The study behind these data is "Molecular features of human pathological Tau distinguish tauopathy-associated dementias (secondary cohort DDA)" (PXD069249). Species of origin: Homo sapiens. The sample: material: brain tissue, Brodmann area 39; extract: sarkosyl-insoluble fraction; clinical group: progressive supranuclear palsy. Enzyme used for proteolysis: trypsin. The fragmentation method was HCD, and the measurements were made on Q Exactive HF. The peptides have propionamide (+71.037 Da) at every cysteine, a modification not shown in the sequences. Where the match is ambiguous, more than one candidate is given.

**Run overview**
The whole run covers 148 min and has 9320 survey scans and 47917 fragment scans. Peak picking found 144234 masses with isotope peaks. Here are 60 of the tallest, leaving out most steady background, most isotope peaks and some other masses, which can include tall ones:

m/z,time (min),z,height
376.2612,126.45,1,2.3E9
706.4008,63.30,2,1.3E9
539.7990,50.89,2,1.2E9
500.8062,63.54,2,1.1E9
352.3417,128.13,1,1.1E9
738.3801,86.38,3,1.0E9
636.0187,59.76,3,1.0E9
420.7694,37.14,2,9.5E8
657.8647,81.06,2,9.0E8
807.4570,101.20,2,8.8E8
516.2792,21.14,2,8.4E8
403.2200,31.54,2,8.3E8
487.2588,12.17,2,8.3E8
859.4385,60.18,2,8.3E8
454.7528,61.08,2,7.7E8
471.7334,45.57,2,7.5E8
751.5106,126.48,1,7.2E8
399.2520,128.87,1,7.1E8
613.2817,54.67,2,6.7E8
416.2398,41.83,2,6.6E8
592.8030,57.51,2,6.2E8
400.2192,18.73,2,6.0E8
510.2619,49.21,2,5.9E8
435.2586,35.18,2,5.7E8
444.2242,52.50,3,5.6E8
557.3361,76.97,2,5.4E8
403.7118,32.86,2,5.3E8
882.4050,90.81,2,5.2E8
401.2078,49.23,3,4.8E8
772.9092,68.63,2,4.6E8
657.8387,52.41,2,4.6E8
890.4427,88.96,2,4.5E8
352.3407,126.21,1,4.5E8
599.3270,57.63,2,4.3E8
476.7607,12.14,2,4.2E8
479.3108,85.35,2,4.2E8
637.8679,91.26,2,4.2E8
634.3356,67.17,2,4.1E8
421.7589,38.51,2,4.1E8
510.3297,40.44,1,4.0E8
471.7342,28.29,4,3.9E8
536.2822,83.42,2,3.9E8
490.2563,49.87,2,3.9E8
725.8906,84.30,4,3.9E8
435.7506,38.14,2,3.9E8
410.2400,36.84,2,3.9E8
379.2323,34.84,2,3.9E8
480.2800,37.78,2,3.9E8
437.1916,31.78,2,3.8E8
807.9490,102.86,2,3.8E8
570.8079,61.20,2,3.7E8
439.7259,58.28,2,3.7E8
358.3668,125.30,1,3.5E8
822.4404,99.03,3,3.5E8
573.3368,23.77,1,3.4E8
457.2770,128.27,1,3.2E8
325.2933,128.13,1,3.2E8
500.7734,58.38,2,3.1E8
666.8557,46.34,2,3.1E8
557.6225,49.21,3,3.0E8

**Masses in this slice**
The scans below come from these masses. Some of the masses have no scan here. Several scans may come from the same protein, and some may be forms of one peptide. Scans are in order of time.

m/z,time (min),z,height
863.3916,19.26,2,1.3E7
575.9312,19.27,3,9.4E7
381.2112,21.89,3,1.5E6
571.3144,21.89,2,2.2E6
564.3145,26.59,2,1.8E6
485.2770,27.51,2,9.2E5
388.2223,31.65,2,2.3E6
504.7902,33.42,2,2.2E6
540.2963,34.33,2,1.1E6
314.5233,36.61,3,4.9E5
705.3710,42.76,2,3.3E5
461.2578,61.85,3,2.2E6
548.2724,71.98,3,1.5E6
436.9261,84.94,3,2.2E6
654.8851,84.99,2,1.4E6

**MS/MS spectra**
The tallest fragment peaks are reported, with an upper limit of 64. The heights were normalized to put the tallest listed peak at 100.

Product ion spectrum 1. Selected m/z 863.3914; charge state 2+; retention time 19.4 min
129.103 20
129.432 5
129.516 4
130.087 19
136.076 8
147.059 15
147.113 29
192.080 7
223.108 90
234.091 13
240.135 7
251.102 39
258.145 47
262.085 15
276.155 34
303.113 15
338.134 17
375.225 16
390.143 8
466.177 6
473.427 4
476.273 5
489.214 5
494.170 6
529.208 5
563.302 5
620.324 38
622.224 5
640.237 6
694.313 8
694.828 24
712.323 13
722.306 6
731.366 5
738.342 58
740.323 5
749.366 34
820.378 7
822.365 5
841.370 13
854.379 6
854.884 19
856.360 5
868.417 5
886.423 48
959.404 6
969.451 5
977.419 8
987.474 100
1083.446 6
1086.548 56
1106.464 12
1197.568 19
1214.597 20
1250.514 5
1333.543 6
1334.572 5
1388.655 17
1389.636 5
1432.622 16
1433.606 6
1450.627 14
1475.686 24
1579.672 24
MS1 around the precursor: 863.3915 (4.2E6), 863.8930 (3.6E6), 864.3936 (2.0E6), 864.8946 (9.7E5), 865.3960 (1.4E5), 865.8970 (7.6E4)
Labelled peaks: 147.113 y1 | 276.155 y2 | 375.225 y3 | 476.273 y4 | 563.302 y5 | 620.324 y6 | 749.366 y7 | 886.423 y8 | 987.474 y9 | 1086.548 y10 | 1214.597 y11 | 1388.655 y12 | 694.828 y12++ | 1475.686 y13 | 738.342 y13++ | 251.102 b2 | 338.134 b3 | 640.237 b5 | 977.419 b8 | 489.214 b8++ | 1106.464 b9 | 1250.514 b11 | 1450.627 b13 | 1579.672 b14 | 129.103 y1-H2O | 130.087 y1-NH3 | 258.145 y2-H2O | 731.366 y7-H2O | 868.417 y8-H2O | 969.451 y9-H2O | 1197.568 y11-NH3 | 494.170 b4-H2O | 622.224 b5-H2O | 959.404 b8-H2O | 1333.543 b12-H2O | 1432.622 b13-H2O | 1433.606 b13-NH3 | 223.108 a2 | 854.379 p-H2O++ | 854.884 p-NH3++ | 234.091 int SC-CO | 262.085 int SC | 303.113 int CQ | 390.143 int SCQ | 136.076 imm Y
Top candidate: SYSCQVTHEGSTVEK
Confidence in the match: very strong, 99%
From: Immunoglobulin lambda-1 light chain (P0DOX8) (or a close relative)

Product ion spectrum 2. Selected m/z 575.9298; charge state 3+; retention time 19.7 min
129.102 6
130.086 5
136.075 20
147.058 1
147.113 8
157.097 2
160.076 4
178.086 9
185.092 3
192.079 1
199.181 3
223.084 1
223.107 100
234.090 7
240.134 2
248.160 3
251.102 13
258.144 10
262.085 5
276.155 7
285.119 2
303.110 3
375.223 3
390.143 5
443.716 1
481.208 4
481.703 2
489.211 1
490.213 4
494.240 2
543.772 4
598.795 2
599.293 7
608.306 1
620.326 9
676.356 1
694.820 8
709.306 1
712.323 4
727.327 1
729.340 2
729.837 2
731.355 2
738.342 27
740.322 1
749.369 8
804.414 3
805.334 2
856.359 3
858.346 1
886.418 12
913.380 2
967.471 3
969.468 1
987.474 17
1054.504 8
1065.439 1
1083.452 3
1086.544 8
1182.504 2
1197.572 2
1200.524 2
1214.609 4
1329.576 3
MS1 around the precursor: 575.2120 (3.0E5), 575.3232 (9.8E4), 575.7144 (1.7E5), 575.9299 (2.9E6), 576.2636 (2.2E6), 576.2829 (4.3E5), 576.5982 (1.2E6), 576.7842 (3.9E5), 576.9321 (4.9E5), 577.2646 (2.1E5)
The same neutral mass as scan 1, at another charge and at about the same time. Recurring here: that scan's y6, y7, y8, y9, y10, y11, y12++ and y13++.
Labelled peaks: 147.113 y1 | 276.155 y2 | 375.223 y3 | 620.326 y6 | 749.369 y7 | 886.418 y8 | 443.716 y8++ | 987.474 y9 | 494.240 y9++ | 1086.544 y10 | 543.772 y10++ | 1214.609 y11 | 694.820 y12++ | 738.342 y13++ | 251.102 b2 | 489.211 b8++ | 129.102 y1-H2O | 130.086 y1-NH3 | 258.144 y2-H2O | 731.355 y7-H2O | 969.468 y9-H2O | 1197.572 y11-NH3 | 598.795 y11-H2O++ | 599.293 y11-NH3++ | 729.340 y13-H2O++ | 729.837 y13-NH3++ | 223.107 a2 | 234.090 int SC-CO | 262.085 int SC | 303.110 int CQ | 390.143 int SCQ | 136.075 imm Y
Top candidate: SYSCQVTHEGSTVEK
Confidence in the match: very strong, 99%
From: Immunoglobulin lambda-1 light chain (P0DOX8) (or a close relative)

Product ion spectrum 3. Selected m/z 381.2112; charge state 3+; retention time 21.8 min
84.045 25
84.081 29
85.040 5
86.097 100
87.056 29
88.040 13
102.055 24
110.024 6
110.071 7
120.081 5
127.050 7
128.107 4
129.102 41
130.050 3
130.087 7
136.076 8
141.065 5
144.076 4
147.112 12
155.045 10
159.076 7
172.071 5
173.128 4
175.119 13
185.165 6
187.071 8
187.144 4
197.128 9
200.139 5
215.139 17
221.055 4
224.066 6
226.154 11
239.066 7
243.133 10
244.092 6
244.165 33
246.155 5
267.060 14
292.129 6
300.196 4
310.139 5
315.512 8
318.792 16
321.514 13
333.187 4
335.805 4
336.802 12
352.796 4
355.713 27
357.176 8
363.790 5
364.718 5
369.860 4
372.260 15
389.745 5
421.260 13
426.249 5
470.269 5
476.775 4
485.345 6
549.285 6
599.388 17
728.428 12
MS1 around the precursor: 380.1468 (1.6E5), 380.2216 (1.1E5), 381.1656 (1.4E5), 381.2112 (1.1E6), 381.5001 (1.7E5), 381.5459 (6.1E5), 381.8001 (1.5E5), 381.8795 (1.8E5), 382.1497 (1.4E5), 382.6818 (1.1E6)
Labelled peaks: 147.112 y1 | 244.165 y2 | 372.260 y3 | 485.345 y4 | 599.388 y5 | 300.196 y5++ | 728.428 y6 | 364.718 y6++ | 421.260 y7++ | 172.071 b2 | 129.102 y1-H2O | 130.087 y1-NH3 | 226.154 y2-H2O | 355.713 y6-H2O++ | 476.775 y8-H2O++ | 155.045 b2-NH3 | 87.056 a1 | 144.076 a2 | 159.076 int GE-CO | 187.071 int GE | 215.139 int EL-CO | 243.133 int EL | 244.092 int EN | 357.176 int LEN | 84.045 imm E-H2O | 84.081 imm K-NH3 | 86.097 imm L/I | 102.055 imm E
Top candidate: NGELENIKPK
Confidence in the match: very strong, 99%
From: Platelet-activating factor acetylhydrolase IB subunit alpha2 (PAFAH1B2, P68402)

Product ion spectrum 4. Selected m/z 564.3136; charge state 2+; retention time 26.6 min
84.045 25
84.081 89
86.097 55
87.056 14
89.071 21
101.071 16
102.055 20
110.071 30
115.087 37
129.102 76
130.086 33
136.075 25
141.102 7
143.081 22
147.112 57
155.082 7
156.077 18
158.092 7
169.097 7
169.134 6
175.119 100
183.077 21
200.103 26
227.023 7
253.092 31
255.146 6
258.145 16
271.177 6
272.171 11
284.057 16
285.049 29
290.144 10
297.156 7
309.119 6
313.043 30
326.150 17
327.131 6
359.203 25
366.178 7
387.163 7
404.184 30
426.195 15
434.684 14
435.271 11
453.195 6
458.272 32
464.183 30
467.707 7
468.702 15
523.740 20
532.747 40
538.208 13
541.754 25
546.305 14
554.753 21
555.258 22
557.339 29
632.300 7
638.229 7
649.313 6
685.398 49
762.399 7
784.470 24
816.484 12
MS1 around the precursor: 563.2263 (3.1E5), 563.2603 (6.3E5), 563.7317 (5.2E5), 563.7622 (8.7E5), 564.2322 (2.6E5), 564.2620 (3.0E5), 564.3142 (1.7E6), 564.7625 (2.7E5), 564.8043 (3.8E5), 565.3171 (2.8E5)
Labelled peaks: 175.119 y1 | 272.171 y2 | 359.203 y3 | 458.272 y4 | 557.339 y5 | 685.398 y6 | 784.470 y7 | 255.146 y2-NH3 | 327.131 b4-NH3 | 426.195 b5-NH3 | 158.092 a2 | 258.145 int GTV | 84.045 imm Q-NH3 | 87.056 imm N | 101.071 imm Q
Top candidate: ANGTVQVVSPR
Confidence in the match: very strong, 98%
From: ADAMTS-like protein 3 (ADAMTSL3, P82987)

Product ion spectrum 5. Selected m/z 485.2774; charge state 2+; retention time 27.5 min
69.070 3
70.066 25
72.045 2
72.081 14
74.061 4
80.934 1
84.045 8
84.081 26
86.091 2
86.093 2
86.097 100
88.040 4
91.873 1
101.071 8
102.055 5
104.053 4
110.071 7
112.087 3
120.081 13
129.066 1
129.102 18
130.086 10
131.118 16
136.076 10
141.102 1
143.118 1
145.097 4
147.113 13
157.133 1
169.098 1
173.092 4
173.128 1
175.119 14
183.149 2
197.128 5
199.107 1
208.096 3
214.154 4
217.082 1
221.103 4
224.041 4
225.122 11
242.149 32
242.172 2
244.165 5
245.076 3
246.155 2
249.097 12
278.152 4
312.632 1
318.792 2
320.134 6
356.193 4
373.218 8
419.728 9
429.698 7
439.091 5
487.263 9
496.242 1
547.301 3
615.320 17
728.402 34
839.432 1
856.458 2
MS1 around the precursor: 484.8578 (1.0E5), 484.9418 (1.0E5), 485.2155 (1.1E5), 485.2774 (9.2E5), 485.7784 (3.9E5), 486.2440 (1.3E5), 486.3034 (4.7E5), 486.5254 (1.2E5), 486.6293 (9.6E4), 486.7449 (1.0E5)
Labelled peaks: 175.119 y1 | 373.218 y3 | 487.263 y4 | 615.320 y5 | 728.402 y6 | 856.458 y7 | 242.149 b2 | 356.193 y3-NH3 | 839.432 y7-NH3 | 419.728 y7-H2O++ | 225.122 b2-NH3 | 214.154 a2 | 199.107 int PT | 70.066 imm P | 74.061 imm T | 84.045 imm Q-NH3 | 86.097 imm L/I | 101.071 imm Q | 112.087 imm R-NH3
Top candidate: IQIQNPTR
Confidence in the match: very strong, 99%
From: ADAMTS-like protein 3 (ADAMTSL3, P82987)

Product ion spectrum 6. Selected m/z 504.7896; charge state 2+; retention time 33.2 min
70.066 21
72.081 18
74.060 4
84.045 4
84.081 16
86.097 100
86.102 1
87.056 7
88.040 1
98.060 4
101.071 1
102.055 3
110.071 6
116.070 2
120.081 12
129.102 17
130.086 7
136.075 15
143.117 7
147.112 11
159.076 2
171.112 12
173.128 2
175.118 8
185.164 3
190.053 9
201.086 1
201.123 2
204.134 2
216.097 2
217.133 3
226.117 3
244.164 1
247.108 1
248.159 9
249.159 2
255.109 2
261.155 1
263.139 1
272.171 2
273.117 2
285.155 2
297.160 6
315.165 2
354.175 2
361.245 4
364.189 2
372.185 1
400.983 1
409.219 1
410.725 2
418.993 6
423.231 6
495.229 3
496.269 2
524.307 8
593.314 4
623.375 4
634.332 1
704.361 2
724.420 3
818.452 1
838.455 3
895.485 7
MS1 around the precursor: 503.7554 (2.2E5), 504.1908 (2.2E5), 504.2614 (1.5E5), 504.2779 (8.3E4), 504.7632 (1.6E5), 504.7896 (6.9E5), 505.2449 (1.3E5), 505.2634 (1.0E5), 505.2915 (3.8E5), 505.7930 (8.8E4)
Labelled peaks: 147.112 y1 | 248.159 y2 | 361.245 y3 | 524.307 y4 | 623.375 y5 | 724.420 y6 | 895.485 y8 | 171.112 b2 | 285.155 b3 | 129.102 y1-H2O | 130.086 y1-NH3 | 143.117 a2 | 173.128 int TV-CO | 201.123 int TV | 216.097 int NT | 255.109 int GNT-H2O | 263.139 int VY | 273.117 int GNT | 315.165 int NTV | 372.185 int GNTV | 72.081 imm V | 74.060 imm T | 84.081 imm K-NH3 | 86.097 imm L/I | 87.056 imm N | 136.075 imm Y
Top candidate: IGNTVYITK
Confidence in the match: very strong, 99%
From: ADAMTS-like protein 3 (ADAMTSL3, P82987)

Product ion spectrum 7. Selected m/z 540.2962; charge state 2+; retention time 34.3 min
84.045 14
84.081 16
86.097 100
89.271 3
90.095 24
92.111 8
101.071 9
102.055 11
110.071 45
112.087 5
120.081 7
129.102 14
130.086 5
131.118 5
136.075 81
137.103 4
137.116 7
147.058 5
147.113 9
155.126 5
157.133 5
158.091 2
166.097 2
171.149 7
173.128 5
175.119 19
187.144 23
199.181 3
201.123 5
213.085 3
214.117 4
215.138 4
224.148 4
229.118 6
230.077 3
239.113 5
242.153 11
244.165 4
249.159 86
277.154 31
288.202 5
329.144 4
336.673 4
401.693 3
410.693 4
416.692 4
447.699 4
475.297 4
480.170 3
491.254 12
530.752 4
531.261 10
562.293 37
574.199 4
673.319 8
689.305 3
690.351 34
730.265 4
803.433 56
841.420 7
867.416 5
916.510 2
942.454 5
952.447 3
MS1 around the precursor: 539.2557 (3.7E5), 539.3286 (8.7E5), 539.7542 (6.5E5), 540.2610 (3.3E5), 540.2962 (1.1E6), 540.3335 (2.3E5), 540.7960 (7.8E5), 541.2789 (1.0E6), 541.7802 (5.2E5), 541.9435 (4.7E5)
Labelled peaks: 175.119 y1 | 491.254 y4 | 562.293 y5 | 690.351 y6 | 803.433 y7 | 916.510 y8 | 277.154 b2 | 158.091 y1-NH3 | 673.319 y6-NH3 | 336.673 y6-H2O++ | 249.159 a2 | 84.045 imm Q-NH3 | 86.097 imm L/I | 101.071 imm Q | 112.087 imm R-NH3 | 136.075 imm Y
Top candidate: YILQATNTR
Confidence in the match: very strong, 99%
From: ADAMTS-like protein 3 (ADAMTSL3, P82987)

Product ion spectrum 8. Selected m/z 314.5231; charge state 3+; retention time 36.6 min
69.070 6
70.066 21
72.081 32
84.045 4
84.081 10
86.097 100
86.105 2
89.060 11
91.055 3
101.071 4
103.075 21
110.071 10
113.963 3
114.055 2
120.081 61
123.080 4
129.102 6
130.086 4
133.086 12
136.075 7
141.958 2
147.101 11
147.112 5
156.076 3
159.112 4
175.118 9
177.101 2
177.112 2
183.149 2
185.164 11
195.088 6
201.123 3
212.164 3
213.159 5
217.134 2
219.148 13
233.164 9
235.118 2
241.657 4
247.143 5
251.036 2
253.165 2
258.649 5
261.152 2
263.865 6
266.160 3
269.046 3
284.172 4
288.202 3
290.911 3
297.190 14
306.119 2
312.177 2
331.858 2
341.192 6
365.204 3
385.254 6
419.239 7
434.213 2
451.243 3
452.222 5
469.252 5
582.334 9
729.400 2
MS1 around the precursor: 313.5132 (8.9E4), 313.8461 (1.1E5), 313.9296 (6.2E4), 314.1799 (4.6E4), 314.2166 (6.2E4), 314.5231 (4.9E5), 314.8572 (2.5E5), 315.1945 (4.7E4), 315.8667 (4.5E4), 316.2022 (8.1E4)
Labelled peaks: 147.112 y1 | 284.172 y2 | 341.192 y3 | 469.252 y4 | 582.334 y5 | 729.400 y6 | 365.204 y6++ | 213.159 b2 | 129.102 y1-H2O | 130.086 y1-NH3 | 266.160 y2-H2O | 451.243 y4-H2O | 452.222 y4-NH3 | 185.164 a2 | 195.088 int GH | 219.148 int VF-CO | 247.143 int VF | 72.081 imm V | 84.045 imm Q-NH3 | 84.081 imm K-NH3 | 86.097 imm L/I | 101.071 imm Q | 110.071 imm H | 120.081 imm F
Top candidate: IVFLQGHK
Confidence in the match: very strong, 99%
From: ADAMTS-like protein 3 (ADAMTSL3, P82987)

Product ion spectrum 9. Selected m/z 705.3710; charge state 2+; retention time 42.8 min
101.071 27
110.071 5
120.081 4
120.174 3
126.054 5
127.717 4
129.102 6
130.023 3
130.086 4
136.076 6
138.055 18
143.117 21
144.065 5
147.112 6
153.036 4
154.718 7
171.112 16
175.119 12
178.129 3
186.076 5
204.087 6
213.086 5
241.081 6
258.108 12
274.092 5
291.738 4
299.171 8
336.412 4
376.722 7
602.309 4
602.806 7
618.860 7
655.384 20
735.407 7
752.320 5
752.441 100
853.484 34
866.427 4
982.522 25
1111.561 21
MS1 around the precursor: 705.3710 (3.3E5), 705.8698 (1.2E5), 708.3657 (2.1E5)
Labelled peaks: 175.119 y1 | 655.384 y6 | 752.441 y7 | 376.722 y7++ | 853.484 y8 | 982.522 y9 | 1111.561 y10 | 171.112 b2 | 299.171 b3 | 735.407 y7-NH3 | 143.117 a2 | 258.108 int QE | 101.071 imm Q
Top candidate: GIQEETPPAAQLR
Confidence in the match: very strong, 99%
From: ADAMTS-like protein 3 (ADAMTSL3, P82987)

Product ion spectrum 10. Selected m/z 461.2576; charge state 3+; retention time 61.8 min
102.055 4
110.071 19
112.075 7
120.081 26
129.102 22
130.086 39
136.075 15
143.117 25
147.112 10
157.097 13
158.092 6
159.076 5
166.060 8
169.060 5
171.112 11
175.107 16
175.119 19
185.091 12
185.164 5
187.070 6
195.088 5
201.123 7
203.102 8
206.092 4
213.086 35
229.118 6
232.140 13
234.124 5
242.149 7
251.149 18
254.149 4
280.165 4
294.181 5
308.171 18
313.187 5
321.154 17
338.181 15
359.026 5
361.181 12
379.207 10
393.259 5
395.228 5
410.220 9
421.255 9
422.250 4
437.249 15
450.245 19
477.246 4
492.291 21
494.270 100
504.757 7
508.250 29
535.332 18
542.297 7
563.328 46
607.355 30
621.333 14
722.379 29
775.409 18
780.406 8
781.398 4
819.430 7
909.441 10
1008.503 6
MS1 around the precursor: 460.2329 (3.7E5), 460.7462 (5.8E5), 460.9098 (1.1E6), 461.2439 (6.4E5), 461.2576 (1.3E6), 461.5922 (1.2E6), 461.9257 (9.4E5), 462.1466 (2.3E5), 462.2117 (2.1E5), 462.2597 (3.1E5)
Labelled peaks: 175.119 y1 | 338.181 y2 | 437.249 y3 | 494.270 y4 | 607.355 y5 | 722.379 y6 | 819.430 y7 | 410.220 y7++ | 251.149 b2 | 308.171 b3 | 421.255 b4 | 492.291 b5 | 563.328 b6 | 775.409 b8 | 158.092 y1-NH3 | 321.154 y2-NH3 | 477.246 y4-NH3 | 393.259 a4 | 535.332 a6 | 129.102 int GV-CO | 143.117 int GL-CO | 157.097 int GV | 171.112 int GL | 185.091 int PD-CO | 195.088 int HG | 201.123 int DI-CO | 213.086 int PD | 229.118 int DI | 242.149 int GLA | 313.187 int GLAA | 379.207 int HGLA | 110.071 imm H | 136.075 imm Y
Top candidate: IHGLAAPDIGVYR
Confidence in the match: very strong, 99%
From: ADAMTS-like protein 3 (ADAMTSL3, P82987)
Another precursor seems to contribute: TTGIVETHFTFK, charge 3, m/z 460.91; its peaks: 147.112 y1 | 203.102 b2 | 294.181 y2 | 395.228 y3 | 542.297 y4 | 780.406 y6 | 909.441 y7

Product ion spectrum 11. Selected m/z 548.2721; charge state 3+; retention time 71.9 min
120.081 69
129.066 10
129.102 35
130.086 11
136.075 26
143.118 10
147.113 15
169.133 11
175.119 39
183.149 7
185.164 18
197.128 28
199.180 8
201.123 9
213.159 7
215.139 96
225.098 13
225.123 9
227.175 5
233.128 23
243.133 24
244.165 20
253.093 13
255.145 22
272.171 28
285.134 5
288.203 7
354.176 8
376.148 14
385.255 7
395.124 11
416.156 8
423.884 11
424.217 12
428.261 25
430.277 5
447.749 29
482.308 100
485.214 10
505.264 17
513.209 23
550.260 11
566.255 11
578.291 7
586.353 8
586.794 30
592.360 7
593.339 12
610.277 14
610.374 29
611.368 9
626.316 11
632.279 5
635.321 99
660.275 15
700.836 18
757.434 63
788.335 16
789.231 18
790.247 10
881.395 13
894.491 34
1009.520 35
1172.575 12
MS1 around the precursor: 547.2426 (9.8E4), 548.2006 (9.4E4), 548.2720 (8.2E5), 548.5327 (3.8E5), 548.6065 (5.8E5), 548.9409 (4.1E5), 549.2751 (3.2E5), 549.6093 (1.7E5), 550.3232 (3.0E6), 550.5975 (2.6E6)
Labelled peaks: 175.119 y1 | 272.171 y2 | 385.255 y3 | 482.308 y4 | 757.434 y6 | 894.491 y7 | 447.749 y7++ | 1009.520 y8 | 505.264 y8++ | 1172.575 y9 | 586.794 y9++ | 635.321 y10++ | 423.884 y10+++ | 700.836 y11++ | 243.133 b2 | 255.145 y2-NH3 | 593.339 y5-NH3 | 626.316 y10-H2O++ | 225.123 b2-H2O | 215.139 a2 | 225.098 int DH-CO | 253.093 int DH | 285.134 int HF | 376.148 int PYD | 416.156 int YDH | 513.209 int PYDH | 660.275 int PYDHF | 788.335 int PYDHFQ | 120.081 imm F | 136.075 imm Y | 424.217 y10+++ isotope
Top candidate: EIMPYDHFQPLPR
Confidence in the match: very strong, 99%
From: ADAMTS-like protein 3 (ADAMTSL3, P82987)

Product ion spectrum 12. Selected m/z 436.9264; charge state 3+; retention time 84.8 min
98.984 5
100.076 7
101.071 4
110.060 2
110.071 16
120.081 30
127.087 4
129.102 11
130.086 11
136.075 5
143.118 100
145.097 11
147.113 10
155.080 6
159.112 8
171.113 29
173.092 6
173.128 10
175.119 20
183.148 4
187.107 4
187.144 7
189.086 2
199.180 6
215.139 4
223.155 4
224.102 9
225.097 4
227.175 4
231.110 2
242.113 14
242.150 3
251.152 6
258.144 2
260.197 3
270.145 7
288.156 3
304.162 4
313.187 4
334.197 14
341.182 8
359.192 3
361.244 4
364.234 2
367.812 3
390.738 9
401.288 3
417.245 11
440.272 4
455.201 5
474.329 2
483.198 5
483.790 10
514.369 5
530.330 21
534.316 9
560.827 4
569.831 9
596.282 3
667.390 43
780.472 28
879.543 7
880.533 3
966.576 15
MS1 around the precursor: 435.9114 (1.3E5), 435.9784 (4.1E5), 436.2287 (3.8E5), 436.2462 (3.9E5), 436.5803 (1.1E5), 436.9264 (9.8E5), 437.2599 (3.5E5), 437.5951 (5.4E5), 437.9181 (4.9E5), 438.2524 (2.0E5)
Labelled peaks: 175.119 y1 | 304.162 y2 | 417.245 y3 | 530.330 y4 | 667.390 y5 | 334.197 y5++ | 780.472 y6 | 390.738 y6++ | 879.543 y7 | 440.272 y7++ | 966.576 y8 | 483.790 y8++ | 534.316 y9++ | 569.831 y10++ | 171.113 b2 | 242.150 b3 | 560.827 y10-H2O++ | 143.118 a2 | 145.097 int AT-CO | 155.080 int AT-H2O | 159.112 int SV-CO | 173.092 int AT | 187.107 int SV | 189.086 int TS | 199.180 int LL-CO | 223.155 int LH-CO | 227.175 int LL | 251.152 int LH | 270.145 int TSV-H2O | 288.156 int TSV | 359.192 int VATS | 364.234 int LHL | 110.071 imm H
Top candidate: AVATSVLHLLER
Confidence in the match: very strong, 99%
From: ADAMTS-like protein 3 (ADAMTSL3, P82987)

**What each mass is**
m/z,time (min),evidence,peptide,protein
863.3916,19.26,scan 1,SYSCQVTHEGSTVEK,Immunoglobulin lambda-1 light chain (P0DOX8) (or a close relative)
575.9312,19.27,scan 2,SYSCQVTHEGSTVEK,Immunoglobulin lambda-1 light chain (P0DOX8) (or a close relative)
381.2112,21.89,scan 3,NGELENIKPK,PAFAH1B2
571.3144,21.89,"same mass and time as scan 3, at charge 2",NGELENIKPK,PAFAH1B2
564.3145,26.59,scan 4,ANGTVQVVSPR,ADAMTSL3
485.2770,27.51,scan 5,IQIQNPTR,ADAMTSL3
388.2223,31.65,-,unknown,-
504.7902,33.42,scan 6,IGNTVYITK,ADAMTSL3
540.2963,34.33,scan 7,YILQATNTR,ADAMTSL3
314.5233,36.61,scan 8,IVFLQGHK,ADAMTSL3
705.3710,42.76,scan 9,GIQEETPPAAQLR,ADAMTSL3
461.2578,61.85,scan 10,IHGLAAPDIGVYR,ADAMTSL3
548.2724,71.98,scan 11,EIMPYDHFQPLPR,ADAMTSL3
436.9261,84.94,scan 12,AVATSVLHLLER,ADAMTSL3
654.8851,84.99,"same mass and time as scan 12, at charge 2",AVATSVLHLLER,ADAMTSL3

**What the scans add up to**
- Scans 4, 5, 6, 7, 8, 9, 10, 11 and 12: 9 peptides of ADAMTS-like protein 3 (ADAMTSL3, P82987). These scans cover residues 409-421, 969-981, 1140-1152, 1198-1206, 1248-1255, 1376-1387, 1394-1401, 1403-1411 and 1515-1525 of its 1691 residues.